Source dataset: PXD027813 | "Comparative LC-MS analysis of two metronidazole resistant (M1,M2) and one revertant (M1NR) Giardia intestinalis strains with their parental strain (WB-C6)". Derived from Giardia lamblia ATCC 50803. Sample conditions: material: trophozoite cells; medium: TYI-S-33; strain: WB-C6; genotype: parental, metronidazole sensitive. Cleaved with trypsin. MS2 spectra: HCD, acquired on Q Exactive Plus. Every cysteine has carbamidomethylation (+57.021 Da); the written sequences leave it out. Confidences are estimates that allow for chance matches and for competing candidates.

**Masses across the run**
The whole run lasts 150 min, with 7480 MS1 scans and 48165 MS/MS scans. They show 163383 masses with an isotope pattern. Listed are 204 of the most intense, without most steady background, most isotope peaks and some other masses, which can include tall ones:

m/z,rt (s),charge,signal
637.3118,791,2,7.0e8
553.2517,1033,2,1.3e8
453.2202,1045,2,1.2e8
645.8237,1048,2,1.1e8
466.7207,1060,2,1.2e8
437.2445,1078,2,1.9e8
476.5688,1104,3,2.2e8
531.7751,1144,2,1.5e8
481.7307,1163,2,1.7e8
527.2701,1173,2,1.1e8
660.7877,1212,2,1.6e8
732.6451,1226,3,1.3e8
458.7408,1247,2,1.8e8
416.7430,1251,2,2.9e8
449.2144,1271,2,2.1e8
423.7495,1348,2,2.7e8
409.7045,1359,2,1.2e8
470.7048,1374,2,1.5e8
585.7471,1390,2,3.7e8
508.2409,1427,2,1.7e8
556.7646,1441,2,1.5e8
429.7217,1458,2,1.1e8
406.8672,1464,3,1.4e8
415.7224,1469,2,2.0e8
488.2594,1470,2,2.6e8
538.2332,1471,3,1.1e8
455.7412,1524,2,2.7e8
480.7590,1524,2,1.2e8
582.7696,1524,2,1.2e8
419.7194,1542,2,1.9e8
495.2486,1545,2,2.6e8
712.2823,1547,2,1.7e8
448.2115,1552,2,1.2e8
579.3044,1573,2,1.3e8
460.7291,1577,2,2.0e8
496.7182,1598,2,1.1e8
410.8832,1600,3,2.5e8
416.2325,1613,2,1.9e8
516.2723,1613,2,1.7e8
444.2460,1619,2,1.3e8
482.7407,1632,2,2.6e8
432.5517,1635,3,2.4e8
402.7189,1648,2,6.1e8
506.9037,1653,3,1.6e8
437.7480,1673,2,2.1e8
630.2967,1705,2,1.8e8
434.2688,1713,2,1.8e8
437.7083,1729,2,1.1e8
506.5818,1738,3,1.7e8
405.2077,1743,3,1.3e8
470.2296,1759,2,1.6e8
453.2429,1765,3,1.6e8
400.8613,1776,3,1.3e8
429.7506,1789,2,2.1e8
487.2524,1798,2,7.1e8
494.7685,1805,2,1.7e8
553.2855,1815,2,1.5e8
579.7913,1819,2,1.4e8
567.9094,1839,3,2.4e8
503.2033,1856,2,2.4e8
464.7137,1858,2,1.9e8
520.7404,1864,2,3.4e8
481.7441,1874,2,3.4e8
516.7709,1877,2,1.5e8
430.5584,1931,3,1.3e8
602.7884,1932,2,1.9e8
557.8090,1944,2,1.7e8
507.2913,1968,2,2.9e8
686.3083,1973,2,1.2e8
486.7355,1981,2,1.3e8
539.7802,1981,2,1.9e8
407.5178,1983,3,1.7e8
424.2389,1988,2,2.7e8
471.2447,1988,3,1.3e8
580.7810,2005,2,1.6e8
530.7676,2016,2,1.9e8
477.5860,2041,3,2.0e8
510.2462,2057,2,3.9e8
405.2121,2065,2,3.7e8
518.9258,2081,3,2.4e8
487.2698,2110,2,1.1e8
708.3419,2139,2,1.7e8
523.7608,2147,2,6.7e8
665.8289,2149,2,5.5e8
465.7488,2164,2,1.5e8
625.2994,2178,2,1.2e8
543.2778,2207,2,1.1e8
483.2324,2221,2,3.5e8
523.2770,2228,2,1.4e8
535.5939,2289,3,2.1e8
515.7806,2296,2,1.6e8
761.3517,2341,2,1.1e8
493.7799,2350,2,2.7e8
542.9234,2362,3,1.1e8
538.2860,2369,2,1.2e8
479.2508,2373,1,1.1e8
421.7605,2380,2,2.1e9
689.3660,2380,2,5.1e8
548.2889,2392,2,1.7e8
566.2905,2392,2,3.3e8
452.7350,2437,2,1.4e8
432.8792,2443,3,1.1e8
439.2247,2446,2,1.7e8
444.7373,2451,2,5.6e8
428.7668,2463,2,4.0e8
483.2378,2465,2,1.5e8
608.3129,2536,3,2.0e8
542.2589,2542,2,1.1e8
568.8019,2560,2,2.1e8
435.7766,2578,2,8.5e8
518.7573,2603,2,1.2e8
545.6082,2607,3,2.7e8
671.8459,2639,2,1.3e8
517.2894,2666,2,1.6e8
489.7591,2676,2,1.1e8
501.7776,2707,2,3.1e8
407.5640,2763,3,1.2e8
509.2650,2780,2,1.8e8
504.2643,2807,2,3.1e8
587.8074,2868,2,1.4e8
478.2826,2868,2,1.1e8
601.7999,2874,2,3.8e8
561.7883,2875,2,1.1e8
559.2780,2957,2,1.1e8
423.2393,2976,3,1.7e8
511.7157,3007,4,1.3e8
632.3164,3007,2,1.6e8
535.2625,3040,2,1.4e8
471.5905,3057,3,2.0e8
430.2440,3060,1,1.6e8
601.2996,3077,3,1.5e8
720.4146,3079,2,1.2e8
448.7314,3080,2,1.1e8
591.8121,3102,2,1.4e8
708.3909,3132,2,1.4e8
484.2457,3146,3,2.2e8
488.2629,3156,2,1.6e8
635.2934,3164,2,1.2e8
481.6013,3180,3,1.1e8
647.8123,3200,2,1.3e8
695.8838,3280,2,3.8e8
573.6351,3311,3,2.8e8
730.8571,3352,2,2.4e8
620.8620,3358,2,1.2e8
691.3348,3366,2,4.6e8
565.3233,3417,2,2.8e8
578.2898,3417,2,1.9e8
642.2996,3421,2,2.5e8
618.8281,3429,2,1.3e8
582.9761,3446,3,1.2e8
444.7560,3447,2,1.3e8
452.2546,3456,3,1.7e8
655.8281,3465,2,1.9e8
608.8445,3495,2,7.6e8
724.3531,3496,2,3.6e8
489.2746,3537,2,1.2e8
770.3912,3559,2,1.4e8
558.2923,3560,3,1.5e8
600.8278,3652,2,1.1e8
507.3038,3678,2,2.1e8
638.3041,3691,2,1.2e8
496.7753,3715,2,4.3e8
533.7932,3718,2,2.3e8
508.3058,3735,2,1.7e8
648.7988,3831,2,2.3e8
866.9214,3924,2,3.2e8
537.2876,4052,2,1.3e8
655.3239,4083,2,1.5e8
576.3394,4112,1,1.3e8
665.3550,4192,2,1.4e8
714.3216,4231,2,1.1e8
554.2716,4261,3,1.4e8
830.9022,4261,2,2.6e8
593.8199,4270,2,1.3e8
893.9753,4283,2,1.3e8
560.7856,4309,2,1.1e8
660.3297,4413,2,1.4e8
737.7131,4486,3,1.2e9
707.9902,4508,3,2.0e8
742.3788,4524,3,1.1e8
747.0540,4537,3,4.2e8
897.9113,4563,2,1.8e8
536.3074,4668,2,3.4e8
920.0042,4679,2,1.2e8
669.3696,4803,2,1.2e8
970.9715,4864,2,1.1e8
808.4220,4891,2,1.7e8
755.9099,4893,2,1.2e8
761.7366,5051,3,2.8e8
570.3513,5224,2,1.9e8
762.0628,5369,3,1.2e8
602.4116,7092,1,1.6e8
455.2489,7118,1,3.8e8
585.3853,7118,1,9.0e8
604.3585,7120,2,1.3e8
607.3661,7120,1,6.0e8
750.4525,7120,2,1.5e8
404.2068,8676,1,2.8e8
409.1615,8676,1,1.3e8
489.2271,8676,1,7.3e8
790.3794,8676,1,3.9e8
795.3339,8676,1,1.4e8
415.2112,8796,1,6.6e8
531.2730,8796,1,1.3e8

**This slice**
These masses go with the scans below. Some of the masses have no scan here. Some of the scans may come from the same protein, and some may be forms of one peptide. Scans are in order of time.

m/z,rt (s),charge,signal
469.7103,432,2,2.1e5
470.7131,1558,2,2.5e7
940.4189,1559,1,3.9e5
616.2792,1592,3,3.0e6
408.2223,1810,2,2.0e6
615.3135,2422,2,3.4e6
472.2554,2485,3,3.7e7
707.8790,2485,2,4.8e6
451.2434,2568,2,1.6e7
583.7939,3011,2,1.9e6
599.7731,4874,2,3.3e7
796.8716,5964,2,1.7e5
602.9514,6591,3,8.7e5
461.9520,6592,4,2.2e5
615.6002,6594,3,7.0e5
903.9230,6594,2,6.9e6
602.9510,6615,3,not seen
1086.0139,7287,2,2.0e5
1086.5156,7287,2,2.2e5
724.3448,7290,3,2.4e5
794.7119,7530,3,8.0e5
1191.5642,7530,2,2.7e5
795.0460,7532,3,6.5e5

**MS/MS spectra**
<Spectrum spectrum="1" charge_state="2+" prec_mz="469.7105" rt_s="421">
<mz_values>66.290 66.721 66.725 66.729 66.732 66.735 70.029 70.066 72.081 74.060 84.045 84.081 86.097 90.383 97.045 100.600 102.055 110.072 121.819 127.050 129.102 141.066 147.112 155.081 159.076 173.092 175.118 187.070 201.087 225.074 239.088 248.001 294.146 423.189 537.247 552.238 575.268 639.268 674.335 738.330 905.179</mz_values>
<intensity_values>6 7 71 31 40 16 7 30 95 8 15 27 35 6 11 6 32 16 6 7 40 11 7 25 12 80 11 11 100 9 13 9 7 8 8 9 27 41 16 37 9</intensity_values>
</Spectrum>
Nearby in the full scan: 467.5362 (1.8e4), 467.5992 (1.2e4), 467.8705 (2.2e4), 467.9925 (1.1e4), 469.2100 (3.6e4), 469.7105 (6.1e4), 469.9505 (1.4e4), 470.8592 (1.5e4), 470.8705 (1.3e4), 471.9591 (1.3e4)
What each peak is: 147.112 is y1 +K, 294.146 is y2 +M[Oxidation], 423.189 is y3 +E, 552.238 is y4 +E, 639.268 is y5 +S, 738.330 is y6 +V, 201.087 is b2 +AE, 129.102 is y1-H2O, 575.268 is y5-CH4SO, 674.335 is y6-CH4SO, 173.092 is a2, 72.081 is V immonium, 84.045 is E-H2O immonium, 84.081 is K-NH3 immonium, 102.055 is E immonium
Rank 1: AEVSEEM[Oxidation]K (99%)
Source protein: Caltractin (CAL, Q24956)

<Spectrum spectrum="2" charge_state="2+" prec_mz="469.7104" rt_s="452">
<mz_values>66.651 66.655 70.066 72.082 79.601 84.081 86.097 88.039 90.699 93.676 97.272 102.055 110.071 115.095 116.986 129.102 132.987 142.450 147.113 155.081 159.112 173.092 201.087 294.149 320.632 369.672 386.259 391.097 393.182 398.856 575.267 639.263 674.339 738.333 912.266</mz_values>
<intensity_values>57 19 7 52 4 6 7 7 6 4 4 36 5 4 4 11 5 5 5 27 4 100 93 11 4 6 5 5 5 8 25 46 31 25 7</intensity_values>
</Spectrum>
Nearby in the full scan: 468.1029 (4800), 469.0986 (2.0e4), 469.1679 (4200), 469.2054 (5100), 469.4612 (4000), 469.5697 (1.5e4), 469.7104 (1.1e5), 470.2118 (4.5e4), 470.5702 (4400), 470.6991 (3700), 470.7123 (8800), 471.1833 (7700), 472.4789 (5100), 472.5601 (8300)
Same precursor as scan 1. Shared peaks include scan 1's b2, y1, y2, y5 and y6.
What each peak is: 147.113 is y1 +K, 294.149 is y2 +M[Oxidation], 639.263 is y5 +SEE, 738.333 is y6 +V, 369.672 is y6++, 201.087 is b2 +AE, 129.102 is y1-H2O, 575.267 is y5-CH4SO, 674.339 is y6-CH4SO, 173.092 is a2, 72.082 is V immonium, 84.081 is K-NH3 immonium, 102.055 is E immonium
Rank 1: AEVSEEM[Oxidation]K (98%)
Source protein: Caltractin (CAL, Q24956)

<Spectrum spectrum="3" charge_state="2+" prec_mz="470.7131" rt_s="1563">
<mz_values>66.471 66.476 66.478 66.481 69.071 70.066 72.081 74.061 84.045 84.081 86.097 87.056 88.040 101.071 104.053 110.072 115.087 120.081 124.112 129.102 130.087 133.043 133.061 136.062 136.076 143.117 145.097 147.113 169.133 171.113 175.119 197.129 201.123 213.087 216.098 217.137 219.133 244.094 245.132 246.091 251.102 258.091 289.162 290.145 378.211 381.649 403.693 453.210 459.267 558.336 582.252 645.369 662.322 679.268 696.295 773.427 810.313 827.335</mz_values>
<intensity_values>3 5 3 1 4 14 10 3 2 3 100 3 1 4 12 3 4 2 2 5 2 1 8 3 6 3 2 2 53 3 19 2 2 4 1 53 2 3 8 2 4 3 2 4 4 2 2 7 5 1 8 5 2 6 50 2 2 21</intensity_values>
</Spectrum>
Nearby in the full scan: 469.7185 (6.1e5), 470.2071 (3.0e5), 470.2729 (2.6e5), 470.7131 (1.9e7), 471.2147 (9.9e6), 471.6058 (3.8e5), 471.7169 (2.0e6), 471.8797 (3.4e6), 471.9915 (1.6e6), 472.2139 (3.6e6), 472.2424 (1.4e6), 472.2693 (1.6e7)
What each peak is: 175.119 is y1 +R, 290.145 is y2 +D, 453.210 is y3 +Y, 582.252 is y4 +E, 696.295 is y5 +N, 827.335 is y6 +M, 245.132 is b2 +IM, 679.268 is y5-NH3, 810.313 is y6-NH3, 217.137 is a2, 216.098 is NE-CO internal, 244.094 is NE internal, 246.091 is MN internal, 84.045 is E-H2O immonium, 86.097 is L/I immonium, 87.056 is N immonium, 88.040 is D immonium, 104.053 is M immonium, 136.076 is Y immonium
Rank 1: IMNEYDR (99%)
Source protein: Caltractin (CAL, Q24956)

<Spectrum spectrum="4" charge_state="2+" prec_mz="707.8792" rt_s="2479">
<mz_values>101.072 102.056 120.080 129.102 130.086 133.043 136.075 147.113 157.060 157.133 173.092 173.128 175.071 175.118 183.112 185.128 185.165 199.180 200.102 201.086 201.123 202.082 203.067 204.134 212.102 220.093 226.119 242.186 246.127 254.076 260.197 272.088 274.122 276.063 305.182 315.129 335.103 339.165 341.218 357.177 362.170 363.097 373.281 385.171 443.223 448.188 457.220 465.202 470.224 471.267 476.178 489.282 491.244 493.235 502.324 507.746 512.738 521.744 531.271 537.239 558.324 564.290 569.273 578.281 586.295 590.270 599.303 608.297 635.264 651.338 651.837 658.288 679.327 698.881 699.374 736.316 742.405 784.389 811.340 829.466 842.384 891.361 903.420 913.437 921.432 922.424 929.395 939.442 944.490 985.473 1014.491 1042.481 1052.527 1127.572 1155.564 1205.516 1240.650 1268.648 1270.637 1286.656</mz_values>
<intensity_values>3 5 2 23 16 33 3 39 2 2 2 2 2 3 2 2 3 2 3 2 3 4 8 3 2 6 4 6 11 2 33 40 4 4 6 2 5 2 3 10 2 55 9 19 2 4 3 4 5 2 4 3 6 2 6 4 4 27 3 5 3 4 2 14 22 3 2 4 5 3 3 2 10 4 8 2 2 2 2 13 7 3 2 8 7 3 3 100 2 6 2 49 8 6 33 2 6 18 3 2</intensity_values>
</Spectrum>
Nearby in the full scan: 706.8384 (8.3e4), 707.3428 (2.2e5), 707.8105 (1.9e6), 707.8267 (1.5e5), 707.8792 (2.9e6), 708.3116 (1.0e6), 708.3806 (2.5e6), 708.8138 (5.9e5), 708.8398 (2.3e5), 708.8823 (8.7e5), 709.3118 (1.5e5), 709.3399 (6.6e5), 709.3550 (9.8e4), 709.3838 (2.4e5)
What each peak is: 147.113 is y1 +K, 260.197 is y2 +L, 373.281 is y3 +I, 502.324 is y4 +E, 829.466 is y7 +PTE, 944.490 is y8 +D, 651.338 is y11++ +SNR, 201.123 is b2 +IS, 471.267 is b4 +NR, 586.295 is b5 +D, 784.389 is b7 +PT, 913.437 is b8 +E, 457.220 is b8++, 1042.481 is b9 +E, 521.744 is b9++, 1155.564 is b10 +I, 578.281 is b10++, 1268.648 is b11 +L, 129.102 is y1-H2O, 130.086 is y1-NH3, 242.186 is y2-H2O, 599.303 is y10-NH3++, 183.112 is b2-H2O, 569.273 is b5-NH3, 512.738 is b9-H2O++, 173.128 is a2, 1014.491 is a9, 1127.572 is a10, 1240.650 is a11, 698.881 is parent-H2O++, 102.056 is E immonium, 651.837 is y11++ isotope
Rank 1: ISNRDPTEEILK (99%)
Source protein: Caltractin (CAL, Q24956)

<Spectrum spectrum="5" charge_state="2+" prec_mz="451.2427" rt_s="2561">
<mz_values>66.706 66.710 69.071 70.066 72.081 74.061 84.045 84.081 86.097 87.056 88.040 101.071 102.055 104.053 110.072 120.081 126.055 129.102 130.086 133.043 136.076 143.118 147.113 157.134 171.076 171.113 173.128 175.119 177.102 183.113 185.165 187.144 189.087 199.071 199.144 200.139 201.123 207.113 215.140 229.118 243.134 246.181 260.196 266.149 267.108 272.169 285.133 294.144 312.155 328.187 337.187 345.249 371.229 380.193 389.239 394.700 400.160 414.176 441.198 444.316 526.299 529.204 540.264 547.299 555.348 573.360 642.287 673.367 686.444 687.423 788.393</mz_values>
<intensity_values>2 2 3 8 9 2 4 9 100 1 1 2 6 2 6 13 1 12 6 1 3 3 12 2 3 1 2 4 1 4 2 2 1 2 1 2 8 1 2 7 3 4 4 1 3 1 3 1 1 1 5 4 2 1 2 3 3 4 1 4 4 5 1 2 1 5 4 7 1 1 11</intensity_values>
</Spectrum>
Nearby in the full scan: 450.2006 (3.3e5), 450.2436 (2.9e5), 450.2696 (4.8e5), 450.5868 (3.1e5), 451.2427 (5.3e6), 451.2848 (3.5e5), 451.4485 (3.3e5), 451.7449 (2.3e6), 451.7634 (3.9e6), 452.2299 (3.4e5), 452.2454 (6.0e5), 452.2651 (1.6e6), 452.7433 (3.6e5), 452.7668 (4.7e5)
What each peak is: 147.113 is y1 +K, 260.196 is y2 +L, 389.239 is y3 +E, 526.299 is y4 +H, 673.367 is y5 +F, 337.187 is y5++, 788.393 is y6 +D, 394.700 is y6++, 229.118 is b2 +ID, 642.287 is b5 +FHE, 129.102 is y1-H2O, 130.086 is y1-NH3, 371.229 is y3-H2O, 201.123 is a2, 215.140 is EL-CO internal, 243.134 is EL internal, 267.108 is HE internal, 285.133 is FH internal, 380.193 is HEL internal, 400.160 is DFH internal, 414.176 is FHE internal, 529.204 is DFHE internal, 84.045 is E-H2O immonium, 84.081 is K-NH3 immonium, 86.097 is L/I immonium, 88.040 is D immonium, 102.055 is E immonium, 110.072 is H immonium, 120.081 is F immonium
Rank 1: IDFHELK (99%)
Source protein: Caltractin (CAL, Q24956)
Probable second peptide in the scan: ESLEVVVK, 2+, precursor 451.76. Ions: 246.181 is y2, 345.249 is y3, 444.316 is y4, 573.360 is y5, 686.444 is y6

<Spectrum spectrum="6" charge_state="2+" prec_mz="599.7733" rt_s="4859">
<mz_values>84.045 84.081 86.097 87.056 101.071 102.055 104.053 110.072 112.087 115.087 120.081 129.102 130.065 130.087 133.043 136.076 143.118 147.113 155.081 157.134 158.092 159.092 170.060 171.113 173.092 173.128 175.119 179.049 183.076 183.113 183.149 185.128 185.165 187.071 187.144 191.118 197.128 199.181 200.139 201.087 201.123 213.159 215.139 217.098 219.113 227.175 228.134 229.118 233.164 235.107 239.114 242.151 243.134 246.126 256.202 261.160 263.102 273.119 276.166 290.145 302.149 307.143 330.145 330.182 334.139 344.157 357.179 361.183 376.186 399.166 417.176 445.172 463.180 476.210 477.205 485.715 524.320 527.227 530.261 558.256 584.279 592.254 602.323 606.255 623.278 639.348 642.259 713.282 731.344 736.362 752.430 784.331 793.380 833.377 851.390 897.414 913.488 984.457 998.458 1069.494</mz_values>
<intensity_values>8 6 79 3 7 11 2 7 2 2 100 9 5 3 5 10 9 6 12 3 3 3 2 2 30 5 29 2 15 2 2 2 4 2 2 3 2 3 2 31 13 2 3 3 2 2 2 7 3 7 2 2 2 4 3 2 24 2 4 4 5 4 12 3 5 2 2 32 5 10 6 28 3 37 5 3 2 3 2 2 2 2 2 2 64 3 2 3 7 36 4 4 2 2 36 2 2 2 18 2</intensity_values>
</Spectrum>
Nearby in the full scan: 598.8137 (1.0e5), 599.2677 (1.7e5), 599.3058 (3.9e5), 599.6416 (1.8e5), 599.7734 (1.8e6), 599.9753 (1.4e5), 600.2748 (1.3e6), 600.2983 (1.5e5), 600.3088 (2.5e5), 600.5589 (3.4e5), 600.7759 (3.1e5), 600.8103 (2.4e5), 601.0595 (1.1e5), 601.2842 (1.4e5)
What each peak is: 175.119 is y1 +R, 290.145 is y2 +D, 361.183 is y3 +A, 476.210 is y4 +D, 623.278 is y5 +F, 736.362 is y6 +L, 851.390 is y7 +D, 998.458 is y8 +F, 1069.494 is y9 +A, 201.087 is b2 +EA, 463.180 is b4 +FD, 158.092 is y1-NH3, 273.119 is y2-NH3, 344.157 is y3-NH3, 606.255 is y5-NH3, 833.377 is y7-H2O, 183.076 is b2-H2O, 330.145 is b3-H2O, 445.172 is b4-H2O, 558.256 is b5-H2O, 102.055 is a1, 173.092 is a2, 187.071 is DA internal, 191.118 is AF-CO internal, 201.123 is DL-CO internal, 219.113 is AF internal, 229.118 is DL internal, 233.164 is LF-CO internal, 235.107 is FD-CO internal, 261.160 is LF internal, 263.102 is FD internal, 334.139 is AFD internal, 376.186 is FDL internal, 84.045 is E-H2O immonium, 86.097 is L/I immonium, 112.087 is R-NH3 immonium, 120.081 is F immonium
Rank 1: EAFDLFDADR (99%)
Source protein: Caltractin (CAL, Q24956)

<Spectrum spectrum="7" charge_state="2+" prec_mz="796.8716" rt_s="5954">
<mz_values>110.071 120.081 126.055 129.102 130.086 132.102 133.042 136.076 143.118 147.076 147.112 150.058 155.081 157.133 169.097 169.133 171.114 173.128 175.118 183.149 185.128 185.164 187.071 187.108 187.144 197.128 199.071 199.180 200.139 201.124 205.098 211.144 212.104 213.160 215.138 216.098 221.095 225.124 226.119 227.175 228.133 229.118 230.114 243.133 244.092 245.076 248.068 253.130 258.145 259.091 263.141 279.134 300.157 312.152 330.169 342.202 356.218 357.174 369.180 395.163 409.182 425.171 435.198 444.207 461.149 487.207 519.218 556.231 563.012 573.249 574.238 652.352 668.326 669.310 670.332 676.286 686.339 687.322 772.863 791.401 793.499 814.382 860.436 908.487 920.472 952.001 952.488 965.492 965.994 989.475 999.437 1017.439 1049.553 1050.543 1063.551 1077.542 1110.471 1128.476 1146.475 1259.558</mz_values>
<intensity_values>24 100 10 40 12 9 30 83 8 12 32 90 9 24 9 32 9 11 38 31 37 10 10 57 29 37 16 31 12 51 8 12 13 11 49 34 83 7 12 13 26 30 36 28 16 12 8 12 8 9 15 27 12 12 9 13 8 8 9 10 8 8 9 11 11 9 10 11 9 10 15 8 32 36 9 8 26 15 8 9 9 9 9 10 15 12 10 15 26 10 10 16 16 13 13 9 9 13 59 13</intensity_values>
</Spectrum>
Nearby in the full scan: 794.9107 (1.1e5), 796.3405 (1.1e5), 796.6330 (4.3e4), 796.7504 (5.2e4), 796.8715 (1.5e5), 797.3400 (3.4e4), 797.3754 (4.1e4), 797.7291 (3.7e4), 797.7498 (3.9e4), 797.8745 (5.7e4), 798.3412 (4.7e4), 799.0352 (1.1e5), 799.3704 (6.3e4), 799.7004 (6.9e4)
What each peak is: 150.058 is y1 +M, 221.095 is y2 +A, 243.133 is b2 +EL, 330.169 is b3 +S, 573.249 is b5 +EN, 686.339 is b6 +I, 1017.439 is b9 +SDE, 1146.475 is b10 +E, 1259.558 is b11 +L, 225.124 is b2-H2O, 312.152 is b3-H2O, 556.231 is b5-NH3, 668.326 is b6-H2O, 669.310 is b6-NH3, 999.437 is b9-H2O, 1128.476 is b10-H2O, 215.138 is a2, 356.218 is ELL internal, 357.174 is ENI internal, 444.207 is LSEN internal, 461.149 is SDEE internal
Rank 1: ELSENISDEELLAM (99%)
Source protein: Caltractin (CAL, Q24956)

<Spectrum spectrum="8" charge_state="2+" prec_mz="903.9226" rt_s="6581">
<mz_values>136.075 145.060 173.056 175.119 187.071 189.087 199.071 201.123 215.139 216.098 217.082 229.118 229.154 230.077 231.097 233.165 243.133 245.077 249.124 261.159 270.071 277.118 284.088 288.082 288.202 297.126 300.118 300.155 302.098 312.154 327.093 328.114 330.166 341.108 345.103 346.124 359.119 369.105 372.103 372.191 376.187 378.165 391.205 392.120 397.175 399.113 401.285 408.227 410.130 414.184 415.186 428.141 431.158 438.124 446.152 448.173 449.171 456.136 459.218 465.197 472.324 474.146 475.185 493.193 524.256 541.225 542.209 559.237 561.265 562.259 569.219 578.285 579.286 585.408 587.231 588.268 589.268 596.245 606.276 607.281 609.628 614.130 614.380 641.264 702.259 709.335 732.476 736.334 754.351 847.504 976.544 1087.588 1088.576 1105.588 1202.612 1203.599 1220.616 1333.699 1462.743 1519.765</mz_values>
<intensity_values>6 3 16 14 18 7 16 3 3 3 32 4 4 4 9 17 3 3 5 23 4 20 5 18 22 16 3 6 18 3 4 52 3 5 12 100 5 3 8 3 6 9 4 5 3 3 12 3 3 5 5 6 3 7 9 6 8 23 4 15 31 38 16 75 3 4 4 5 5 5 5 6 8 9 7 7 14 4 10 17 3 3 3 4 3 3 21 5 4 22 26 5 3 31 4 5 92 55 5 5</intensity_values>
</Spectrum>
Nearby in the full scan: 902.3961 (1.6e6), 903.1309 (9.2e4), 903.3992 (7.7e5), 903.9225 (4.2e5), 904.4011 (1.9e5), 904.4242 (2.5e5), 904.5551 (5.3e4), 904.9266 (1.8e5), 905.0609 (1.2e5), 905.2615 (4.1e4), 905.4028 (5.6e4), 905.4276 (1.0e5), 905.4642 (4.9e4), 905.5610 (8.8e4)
What each peak is: 175.119 is y1 +R, 288.202 is y2 +L, 401.285 is y3 +I, 472.324 is y4 +A, 585.408 is y5 +I, 732.476 is y6 +F, 847.504 is y7 +D, 976.544 is y8 +E, 1105.588 is y9 +E, 1220.616 is y10 +D, 1333.699 is y11 +I, 1462.743 is y12 +E, 1519.765 is y13 +G, 173.056 is b2 +DG, 288.082 is b3 +D, 345.103 is b4 +G, 474.146 is b5 +E, 587.231 is b6 +I, 702.259 is b7 +D, 1202.612 is y10-H2O, 1203.599 is y10-NH3, 270.071 is b3-H2O, 327.093 is b4-H2O, 456.136 is b5-H2O, 569.219 is b6-H2O, 145.060 is a2, 446.152 is a5, 559.237 is a6, 187.071 is GE internal, 201.123 is ID-CO internal, 215.139 is EI-CO internal, 217.082 is DE-CO internal, 229.118 is ID internal, 230.077 is GDG internal, 233.165 is FI-CO internal, 243.133 is EI internal, 245.077 is DE internal, 261.159 is FI internal, 284.088 is DGE-H2O internal, 300.155 is GEI internal, 302.098 is DGE internal, 359.119 is GDGE internal, 376.187 is DFI internal
Rank 1: DGDGEIDEEDFIAILR (99%)
Source protein: Caltractin (CAL, Q24956)

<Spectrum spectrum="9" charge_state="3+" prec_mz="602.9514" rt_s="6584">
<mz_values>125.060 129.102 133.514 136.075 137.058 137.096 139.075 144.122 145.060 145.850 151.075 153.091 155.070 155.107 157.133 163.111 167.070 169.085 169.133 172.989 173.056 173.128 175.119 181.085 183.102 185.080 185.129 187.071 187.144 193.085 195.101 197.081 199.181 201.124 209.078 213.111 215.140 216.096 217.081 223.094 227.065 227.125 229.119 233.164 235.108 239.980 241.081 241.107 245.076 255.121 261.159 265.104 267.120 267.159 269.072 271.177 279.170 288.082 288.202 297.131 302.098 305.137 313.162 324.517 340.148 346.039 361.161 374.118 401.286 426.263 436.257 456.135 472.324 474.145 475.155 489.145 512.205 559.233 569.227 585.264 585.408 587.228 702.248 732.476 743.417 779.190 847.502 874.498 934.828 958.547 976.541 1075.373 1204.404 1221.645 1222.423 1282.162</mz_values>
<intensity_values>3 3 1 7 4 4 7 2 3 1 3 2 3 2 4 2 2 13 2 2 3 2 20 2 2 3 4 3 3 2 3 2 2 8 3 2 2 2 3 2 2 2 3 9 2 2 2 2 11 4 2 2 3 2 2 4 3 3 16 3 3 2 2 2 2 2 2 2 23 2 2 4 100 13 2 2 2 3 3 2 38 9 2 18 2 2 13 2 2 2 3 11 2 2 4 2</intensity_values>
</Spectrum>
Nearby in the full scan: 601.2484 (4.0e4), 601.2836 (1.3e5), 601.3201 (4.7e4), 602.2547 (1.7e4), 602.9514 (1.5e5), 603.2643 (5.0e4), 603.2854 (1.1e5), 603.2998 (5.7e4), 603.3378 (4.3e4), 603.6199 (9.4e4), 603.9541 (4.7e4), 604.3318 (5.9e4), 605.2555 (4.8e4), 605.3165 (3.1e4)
Same neutral mass as scan 8, at another charge and at about the same time. Shared peaks include that scan's y1, y2, y3, y4, y5, y6, y7 and y8.
What each peak is: 175.119 is y1 +R, 288.202 is y2 +L, 401.286 is y3 +I, 472.324 is y4 +A, 585.408 is y5 +I, 732.476 is y6 +F, 847.502 is y7 +D, 976.541 is y8 +E, 173.056 is b2 +DG, 288.082 is b3 +D, 474.145 is b5 +GE, 587.228 is b6 +I, 702.248 is b7 +D, 1075.373 is b10 +EED, 1222.423 is b11 +F, 271.177 is y2-NH3, 456.135 is b5-H2O, 569.227 is b6-H2O, 145.060 is a2, 559.233 is a6, 157.133 is IA-CO internal, 185.129 is IA internal, 187.071 is GE internal, 201.124 is ID-CO internal, 217.081 is DE-CO internal, 227.065 is DE-H2O internal, 229.119 is ID internal, 233.164 is FI-CO internal, 245.076 is DE internal, 261.159 is FI internal, 302.098 is DGE internal, 374.118 is DEE internal, 489.145 is DEED internal
Rank 1: DGDGEIDEEDFIAILR (99%)
Source protein: Caltractin (CAL, Q24956)

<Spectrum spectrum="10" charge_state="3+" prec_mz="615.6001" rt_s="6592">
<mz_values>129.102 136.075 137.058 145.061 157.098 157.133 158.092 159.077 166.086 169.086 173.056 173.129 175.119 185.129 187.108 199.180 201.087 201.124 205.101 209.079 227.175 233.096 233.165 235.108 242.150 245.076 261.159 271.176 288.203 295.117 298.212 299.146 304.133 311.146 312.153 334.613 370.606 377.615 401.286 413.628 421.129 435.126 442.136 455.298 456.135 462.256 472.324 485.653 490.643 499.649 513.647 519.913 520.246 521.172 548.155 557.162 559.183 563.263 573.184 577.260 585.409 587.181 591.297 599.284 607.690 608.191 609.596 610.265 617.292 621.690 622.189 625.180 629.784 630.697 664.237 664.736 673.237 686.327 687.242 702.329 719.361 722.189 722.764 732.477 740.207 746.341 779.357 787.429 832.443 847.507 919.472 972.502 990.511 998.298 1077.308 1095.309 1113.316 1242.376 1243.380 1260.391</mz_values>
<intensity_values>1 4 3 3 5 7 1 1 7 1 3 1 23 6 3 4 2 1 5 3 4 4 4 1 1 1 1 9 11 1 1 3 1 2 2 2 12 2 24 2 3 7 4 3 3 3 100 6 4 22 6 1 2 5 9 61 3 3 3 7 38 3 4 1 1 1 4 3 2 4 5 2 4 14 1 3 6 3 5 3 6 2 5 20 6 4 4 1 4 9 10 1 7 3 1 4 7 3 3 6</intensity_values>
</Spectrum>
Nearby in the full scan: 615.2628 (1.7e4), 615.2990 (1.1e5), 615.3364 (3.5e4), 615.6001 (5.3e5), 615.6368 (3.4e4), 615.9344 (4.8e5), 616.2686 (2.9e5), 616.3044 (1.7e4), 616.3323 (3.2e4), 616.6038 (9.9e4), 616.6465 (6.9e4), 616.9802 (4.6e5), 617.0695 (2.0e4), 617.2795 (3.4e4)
Compared with scan 9, this peptide measures about 37.95 Da heavier. The peaks in common include scan 9's b2, y1, y2, y3, y4, y5, y6 and y7. Shifted by that mass: scan 9's b7 to 740.207, b10 to 1113.316, b11 to 1260.391.
What each peak is: 175.119 is y1 +R, 288.203 is y2 +L, 401.286 is y3 +I, 472.324 is y4 +A, 585.409 is y5 +I, 732.477 is y6 +F, 847.507 is y7 +D, 629.784 is y10++ +D[Cation:Ca]EE, 686.327 is y11++ +I, 779.357 is y13++ +GE, 577.260 is y15+++ +GD, 173.056 is b2 +DG, 740.207 is b7, 998.298 is b9 +EE, 1113.316 is b10 +D, 1260.391 is b11 +F, 158.092 is y1-NH3, 271.176 is y2-NH3, 455.298 is y4-NH3, 456.135 is b5-H2O, 722.189 is b7-H2O, 1095.309 is b10-H2O, 1242.376 is b11-H2O, 145.061 is a2, 609.596 is parent-H2O+++, 157.133 is IA-CO internal, 185.129 is IA internal, 199.180 is IL-CO internal, 227.175 is IL internal, 233.165 is FI-CO internal, 245.076 is ED internal, 261.159 is FI internal, 298.212 is IAI internal, 1243.380 is b11-H2O isotope
Rank 1: DGDGEIDEEDFIAILR and a calcium ion in place of two protons (+37.947 Da), position not fixed by the fragments (90%)
Source protein: Caltractin (CAL, Q24956)

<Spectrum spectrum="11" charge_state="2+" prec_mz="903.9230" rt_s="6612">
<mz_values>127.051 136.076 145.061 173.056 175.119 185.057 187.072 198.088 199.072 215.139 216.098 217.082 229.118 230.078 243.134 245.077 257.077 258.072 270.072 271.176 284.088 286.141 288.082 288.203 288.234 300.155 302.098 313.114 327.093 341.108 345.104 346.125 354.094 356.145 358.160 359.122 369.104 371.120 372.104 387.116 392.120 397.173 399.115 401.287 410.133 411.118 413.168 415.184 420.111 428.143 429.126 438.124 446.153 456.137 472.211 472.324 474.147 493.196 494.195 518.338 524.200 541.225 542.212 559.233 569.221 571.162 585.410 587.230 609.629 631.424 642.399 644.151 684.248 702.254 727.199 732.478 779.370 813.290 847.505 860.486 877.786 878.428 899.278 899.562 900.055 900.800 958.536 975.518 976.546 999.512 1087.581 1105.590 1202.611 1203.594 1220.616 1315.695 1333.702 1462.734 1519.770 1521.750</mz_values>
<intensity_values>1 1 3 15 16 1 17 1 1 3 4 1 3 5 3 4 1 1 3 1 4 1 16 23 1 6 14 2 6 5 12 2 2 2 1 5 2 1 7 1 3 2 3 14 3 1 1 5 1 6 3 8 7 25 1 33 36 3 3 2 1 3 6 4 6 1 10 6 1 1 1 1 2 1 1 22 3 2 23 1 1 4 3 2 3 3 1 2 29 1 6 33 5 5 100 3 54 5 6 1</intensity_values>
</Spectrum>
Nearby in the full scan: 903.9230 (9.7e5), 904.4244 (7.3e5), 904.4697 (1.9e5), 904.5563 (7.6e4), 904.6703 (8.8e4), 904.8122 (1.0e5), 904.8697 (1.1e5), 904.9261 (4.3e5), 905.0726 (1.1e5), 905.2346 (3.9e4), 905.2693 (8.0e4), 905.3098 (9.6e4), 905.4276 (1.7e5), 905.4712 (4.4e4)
The same precursor as scan 8. Shared peaks include that scan's y6, y7, y8, y9, y10, y11, y12 and y13.
What each peak is: 175.119 is y1 +R, 288.203 is y2 +L, 401.287 is y3 +I, 472.324 is y4 +A, 585.410 is y5 +I, 732.478 is y6 +F, 847.505 is y7 +D, 976.546 is y8 +E, 1105.590 is y9 +E, 1220.616 is y10 +D, 1333.702 is y11 +I, 1462.734 is y12 +E, 1519.770 is y13 +G, 173.056 is b2 +DG, 288.082 is b3 +D, 345.104 is b4 +G, 474.147 is b5 +E, 587.230 is b6 +I, 702.254 is b7 +D, 271.176 is y2-NH3, 958.536 is y8-H2O, 1087.581 is y9-H2O, 1202.611 is y10-H2O, 1203.594 is y10-NH3, 1315.695 is y11-H2O, 270.072 is b3-H2O, 327.093 is b4-H2O, 456.137 is b5-H2O, 569.221 is b6-H2O, 684.248 is b7-H2O, 813.290 is b8-H2O, 145.061 is a2, 446.153 is a5, 559.233 is a6, 187.072 is GE internal, 215.139 is EI-CO internal, 217.082 is DE-CO internal, 229.118 is ID internal, 230.078 is GDG internal, 243.134 is EI internal, 245.077 is DE internal, 284.088 is DGE-H2O internal, 300.155 is GEI internal, 302.098 is DGE internal, 358.160 is EID internal, 359.122 is GDGE internal, 415.184 is DGEI internal
Rank 1: DGDGEIDEEDFIAILR (99%)
Source protein: Caltractin (CAL, Q24956)

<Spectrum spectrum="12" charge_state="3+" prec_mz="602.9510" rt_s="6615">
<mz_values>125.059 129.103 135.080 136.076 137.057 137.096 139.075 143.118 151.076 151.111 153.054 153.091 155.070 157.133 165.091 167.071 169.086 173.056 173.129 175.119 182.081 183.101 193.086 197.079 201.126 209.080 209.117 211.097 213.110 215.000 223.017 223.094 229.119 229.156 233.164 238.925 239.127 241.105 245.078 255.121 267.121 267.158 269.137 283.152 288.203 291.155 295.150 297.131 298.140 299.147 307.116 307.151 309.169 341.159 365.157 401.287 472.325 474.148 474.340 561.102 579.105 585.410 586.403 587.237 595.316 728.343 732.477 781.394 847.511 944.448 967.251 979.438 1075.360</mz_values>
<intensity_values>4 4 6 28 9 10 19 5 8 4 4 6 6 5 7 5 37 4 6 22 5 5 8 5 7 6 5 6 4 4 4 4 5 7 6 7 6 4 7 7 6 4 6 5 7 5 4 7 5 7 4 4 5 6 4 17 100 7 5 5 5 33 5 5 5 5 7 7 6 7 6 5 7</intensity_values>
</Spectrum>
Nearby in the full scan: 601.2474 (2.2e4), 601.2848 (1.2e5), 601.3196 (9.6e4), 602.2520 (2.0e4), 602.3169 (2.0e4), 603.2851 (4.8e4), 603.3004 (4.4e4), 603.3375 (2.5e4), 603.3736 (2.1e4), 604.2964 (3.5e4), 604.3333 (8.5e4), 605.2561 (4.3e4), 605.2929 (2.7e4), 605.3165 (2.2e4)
Same neutral mass as scan 11, at another charge and at about the same time. Shared peaks include that scan's b6, y1, y2, y3, y4, y5, y6 and y7.
What each peak is: 175.119 is y1 +R, 288.203 is y2 +L, 401.287 is y3 +I, 472.325 is y4 +A, 585.410 is y5 +I, 732.477 is y6 +F, 847.511 is y7 +D, 173.056 is b2 +DG, 474.148 is b5 +DGE, 587.237 is b6 +I, 1075.360 is b10
Rank 1: DGDGEIDEEDFIAILR (99%)
Source protein: Caltractin (CAL, Q24956)

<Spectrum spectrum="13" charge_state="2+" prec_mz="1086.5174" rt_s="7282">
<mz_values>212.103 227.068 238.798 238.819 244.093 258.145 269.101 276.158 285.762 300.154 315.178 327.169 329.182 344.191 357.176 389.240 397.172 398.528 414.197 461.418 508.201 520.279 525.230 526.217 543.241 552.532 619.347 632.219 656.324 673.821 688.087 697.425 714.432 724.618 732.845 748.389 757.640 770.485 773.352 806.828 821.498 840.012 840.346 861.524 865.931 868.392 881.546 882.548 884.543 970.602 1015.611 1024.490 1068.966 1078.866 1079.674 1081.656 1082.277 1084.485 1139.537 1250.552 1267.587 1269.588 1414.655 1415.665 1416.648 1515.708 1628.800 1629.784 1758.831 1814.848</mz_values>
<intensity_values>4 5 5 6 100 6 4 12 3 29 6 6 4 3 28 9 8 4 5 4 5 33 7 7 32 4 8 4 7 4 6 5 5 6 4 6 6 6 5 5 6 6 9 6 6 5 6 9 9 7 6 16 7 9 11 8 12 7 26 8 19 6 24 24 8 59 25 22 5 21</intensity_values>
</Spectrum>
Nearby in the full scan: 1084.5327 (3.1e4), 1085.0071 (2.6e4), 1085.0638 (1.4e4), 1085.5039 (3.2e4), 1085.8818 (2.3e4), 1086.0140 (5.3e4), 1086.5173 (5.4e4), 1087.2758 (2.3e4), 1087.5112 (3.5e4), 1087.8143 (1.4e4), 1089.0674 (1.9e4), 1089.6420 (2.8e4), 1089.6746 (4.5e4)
What each peak is: 276.158 is y2 +EK, 389.240 is y3 +I, 520.279 is y4 +M, 619.347 is y5 +V, 748.389 is y6 +E, 1139.537 is y9 +DFE, 1267.587 is y10 +Q, 1414.655 is y11 +F, 1515.708 is y12 +T, 1628.800 is y13 +I, 1814.848 is y15 +GE, 244.093 is b2 +DQ, 357.176 is b3 +L, 414.197 is b4 +G, 543.241 is b5 +E, 656.324 is b6 +I, 258.145 is y2-H2O, 1250.552 is y10-NH3, 227.068 is b2-NH3, 397.172 is b4-NH3, 525.230 is b5-H2O, 526.217 is b5-NH3, 329.182 is a3, 300.154 is LGE internal, 1415.665 is y11 isotope
Rank 1: DQLGEITFQDFEEVMIEK via the M+1 peak (99%)
Source protein: Caltractin (CAL, Q24956)

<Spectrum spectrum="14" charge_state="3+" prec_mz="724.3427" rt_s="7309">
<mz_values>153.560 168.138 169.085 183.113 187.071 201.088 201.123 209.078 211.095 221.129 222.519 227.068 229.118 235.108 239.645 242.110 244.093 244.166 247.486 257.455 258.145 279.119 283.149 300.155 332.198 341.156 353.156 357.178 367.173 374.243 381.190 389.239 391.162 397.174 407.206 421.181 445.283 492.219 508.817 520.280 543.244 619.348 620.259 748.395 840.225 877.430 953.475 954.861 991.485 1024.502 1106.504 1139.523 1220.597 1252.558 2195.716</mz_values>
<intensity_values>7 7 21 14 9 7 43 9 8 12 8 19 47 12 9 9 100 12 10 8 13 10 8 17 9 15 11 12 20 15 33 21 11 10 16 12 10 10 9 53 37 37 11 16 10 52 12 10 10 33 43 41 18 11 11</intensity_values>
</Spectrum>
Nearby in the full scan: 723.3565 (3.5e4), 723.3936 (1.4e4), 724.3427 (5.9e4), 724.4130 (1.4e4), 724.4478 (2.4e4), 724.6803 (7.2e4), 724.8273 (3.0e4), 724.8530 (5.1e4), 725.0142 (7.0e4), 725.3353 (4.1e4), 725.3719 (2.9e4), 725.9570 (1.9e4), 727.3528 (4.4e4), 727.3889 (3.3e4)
What each peak is: 389.239 is y3 +IEK, 520.280 is y4 +M, 619.348 is y5 +V, 748.395 is y6 +E, 877.430 is y7 +E, 1024.502 is y8 +F, 1139.523 is y9 +D, 244.093 is b2 +DQ, 357.178 is b3 +L, 543.244 is b5 +GE, 258.145 is y2-H2O, 227.068 is b2-NH3, 397.174 is b4-NH3, 187.071 is GE internal, 201.123 is EV-CO internal, 229.118 is EV internal, 300.155 is LGE internal, 391.162 is FQD internal
Rank 1: DQLGEITFQDFEEVMIEK (99%)
Source protein: Caltractin (CAL, Q24956)

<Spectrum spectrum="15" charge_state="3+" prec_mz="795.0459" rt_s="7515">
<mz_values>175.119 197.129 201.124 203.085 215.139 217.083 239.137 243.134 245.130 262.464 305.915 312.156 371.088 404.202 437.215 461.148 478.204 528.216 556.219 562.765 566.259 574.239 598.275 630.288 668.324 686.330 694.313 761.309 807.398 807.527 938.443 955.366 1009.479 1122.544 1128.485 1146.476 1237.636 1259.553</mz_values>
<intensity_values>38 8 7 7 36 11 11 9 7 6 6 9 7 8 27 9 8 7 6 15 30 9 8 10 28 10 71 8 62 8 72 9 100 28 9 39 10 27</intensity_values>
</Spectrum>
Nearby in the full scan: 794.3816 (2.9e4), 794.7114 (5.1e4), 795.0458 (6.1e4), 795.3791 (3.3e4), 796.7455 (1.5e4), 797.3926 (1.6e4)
What each peak is: 175.119 is y1 +R, 437.215 is y3 +FD, 566.259 is y4 +E, 694.313 is y5 +Q, 807.398 is y6 +I, 404.202 is y6++, 938.443 is y7 +M, 1009.479 is y8 +A, 1122.544 is y9 +L, 243.134 is b2 +EL, 686.330 is b6, 1146.476 is b10, 1259.553 is b11 +L, 312.156 is b3-H2O, 556.219 is b5-NH3, 668.324 is b6-H2O, 1128.485 is b10-H2O, 215.139 is a2, 201.124 is LS internal, 203.085 is AM internal, 217.083 is SE internal, 245.130 is MI internal, 461.148 is SDEE internal
Rank 1: ELSENISDEELLAMIQEFDR via the M+2 peak (99%)
Source protein: Caltractin (CAL, Q24956)

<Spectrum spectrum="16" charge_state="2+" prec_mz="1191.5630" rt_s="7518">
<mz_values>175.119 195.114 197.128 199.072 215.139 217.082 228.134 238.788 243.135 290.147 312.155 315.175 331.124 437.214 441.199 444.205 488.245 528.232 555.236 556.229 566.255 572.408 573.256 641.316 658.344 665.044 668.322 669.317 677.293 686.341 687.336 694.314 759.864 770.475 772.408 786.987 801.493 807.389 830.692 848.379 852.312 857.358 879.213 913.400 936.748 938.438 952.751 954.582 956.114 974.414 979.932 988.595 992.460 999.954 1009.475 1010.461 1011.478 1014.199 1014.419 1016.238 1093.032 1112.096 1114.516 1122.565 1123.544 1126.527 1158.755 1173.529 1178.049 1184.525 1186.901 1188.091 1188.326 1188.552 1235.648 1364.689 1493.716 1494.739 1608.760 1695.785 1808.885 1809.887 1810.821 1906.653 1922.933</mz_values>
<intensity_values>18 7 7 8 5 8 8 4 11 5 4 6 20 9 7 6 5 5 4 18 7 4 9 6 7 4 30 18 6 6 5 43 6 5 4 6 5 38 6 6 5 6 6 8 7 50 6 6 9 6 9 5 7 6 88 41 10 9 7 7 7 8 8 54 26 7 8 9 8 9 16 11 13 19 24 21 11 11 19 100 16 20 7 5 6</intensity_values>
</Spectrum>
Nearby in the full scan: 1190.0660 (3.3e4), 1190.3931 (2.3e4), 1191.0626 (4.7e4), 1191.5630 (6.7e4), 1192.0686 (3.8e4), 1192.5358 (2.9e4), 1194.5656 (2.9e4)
What each peak is: 175.119 is y1 +R, 290.147 is y2 +D, 437.214 is y3 +F, 566.255 is y4 +E, 694.314 is y5 +Q, 807.389 is y6 +I, 938.438 is y7 +M, 1009.475 is y8 +A, 1122.565 is y9 +L, 1235.648 is y10 +L, 1364.689 is y11 +E, 1493.716 is y12 +E, 1608.760 is y13 +D, 1695.785 is y14 +S, 1808.885 is y15 +I, 1922.933 is y16 +N, 1126.527 is y19++ +LSE, 243.135 is b2 +EL, 573.256 is b5 +SEN, 686.341 is b6 +I, 677.293 is y5-NH3, 992.460 is y8-NH3, 312.155 is b3-H2O, 441.199 is b4-H2O, 555.236 is b5-H2O, 556.229 is b5-NH3, 668.322 is b6-H2O, 669.317 is b6-NH3, 215.139 is a2, 658.344 is a6, 199.072 is SE-H2O internal, 217.082 is SE internal, 228.134 is NI internal, 331.124 is SEN internal, 1809.887 is y15 isotope
Rank 1: ELSENISDEELLAMIQEFDR via the M+1 peak (99%)
Source protein: Caltractin (CAL, Q24956)

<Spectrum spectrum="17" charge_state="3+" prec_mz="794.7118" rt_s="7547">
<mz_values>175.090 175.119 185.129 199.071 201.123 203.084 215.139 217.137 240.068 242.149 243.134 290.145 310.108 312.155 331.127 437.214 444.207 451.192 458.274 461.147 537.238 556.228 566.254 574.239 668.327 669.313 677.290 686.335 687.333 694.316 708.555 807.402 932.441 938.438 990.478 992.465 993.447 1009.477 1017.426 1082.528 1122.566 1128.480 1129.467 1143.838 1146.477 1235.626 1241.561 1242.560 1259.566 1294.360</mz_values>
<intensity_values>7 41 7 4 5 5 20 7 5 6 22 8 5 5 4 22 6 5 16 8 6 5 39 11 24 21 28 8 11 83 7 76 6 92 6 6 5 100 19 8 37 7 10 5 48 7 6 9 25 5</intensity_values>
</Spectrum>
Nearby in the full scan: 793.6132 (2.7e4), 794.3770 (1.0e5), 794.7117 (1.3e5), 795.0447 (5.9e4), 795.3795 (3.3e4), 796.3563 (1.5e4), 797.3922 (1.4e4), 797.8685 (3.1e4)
What each peak is: 175.119 is y1 +R, 290.145 is y2 +D, 437.214 is y3 +F, 566.254 is y4 +E, 694.316 is y5 +Q, 807.402 is y6 +I, 938.438 is y7 +M, 1009.477 is y8 +A, 1122.566 is y9 +L, 243.134 is b2 +EL, 686.335 is b6, 1017.426 is b9 +SDE, 1146.477 is b10 +E, 1259.566 is b11 +L, 677.290 is y5-NH3, 312.155 is b3-H2O, 556.228 is b5-NH3, 668.327 is b6-H2O, 669.313 is b6-NH3, 1128.480 is b10-H2O, 1241.561 is b11-H2O, 215.139 is a2, 175.090 is AM-CO internal, 185.129 is LA internal, 201.123 is LS internal, 203.084 is AM internal, 242.149 is IQ internal, 331.127 is SEN internal, 444.207 is LSEN internal, 687.333 is b6 isotope, 1242.560 is b11-H2O isotope
Rank 1: ELSENISDEELLAMIQEFDR via the M+1 peak (99%)
Source protein: Caltractin (CAL, Q24956)

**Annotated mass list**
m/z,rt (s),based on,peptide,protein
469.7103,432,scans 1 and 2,AEVSEEM[Oxidation]K,CAL
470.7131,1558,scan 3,IMNEYDR,CAL
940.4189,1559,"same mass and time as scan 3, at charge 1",IMNEYDR,CAL
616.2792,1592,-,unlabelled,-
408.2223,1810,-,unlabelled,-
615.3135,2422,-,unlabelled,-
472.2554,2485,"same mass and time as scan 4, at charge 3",ISNRDPTEEILK,CAL
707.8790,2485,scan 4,ISNRDPTEEILK,CAL
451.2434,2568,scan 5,IDFHELK,CAL
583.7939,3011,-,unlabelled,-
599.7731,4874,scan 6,EAFDLFDADR,CAL
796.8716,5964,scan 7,ELSENISDEELLAM,CAL
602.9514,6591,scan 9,DGDGEIDEEDFIAILR,CAL
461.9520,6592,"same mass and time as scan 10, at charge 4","DGDGEIDEEDFIAILR plus a calcium ion in place of two protons (+37.947 Da), site not determined",CAL
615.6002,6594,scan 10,"DGDGEIDEEDFIAILR and a calcium ion in place of two protons (+37.947 Da), position not fixed by the fragments",CAL
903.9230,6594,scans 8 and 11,DGDGEIDEEDFIAILR,CAL
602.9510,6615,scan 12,DGDGEIDEEDFIAILR,CAL
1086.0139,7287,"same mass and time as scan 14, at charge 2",DQLGEITFQDFEEVMIEK,CAL
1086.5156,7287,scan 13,DQLGEITFQDFEEVMIEK via the M+1 peak,CAL
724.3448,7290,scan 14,DQLGEITFQDFEEVMIEK,CAL
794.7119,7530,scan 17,ELSENISDEELLAMIQEFDR via the M+1 peak,CAL
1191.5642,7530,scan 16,ELSENISDEELLAMIQEFDR via the M+1 peak,CAL
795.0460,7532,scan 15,ELSENISDEELLAMIQEFDR via the M+2 peak,CAL

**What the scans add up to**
- Scans 1, 2, 3, 4, 5, 6, 7, 8, 9, 10, 11, 12, 13, 14, 15, 16 and 17: 9 peptides of Caltractin (CAL, Q24956). These scans cover residues 26-33, 38-47, 51-57, 75-111 and 135-170 of its 176 residues.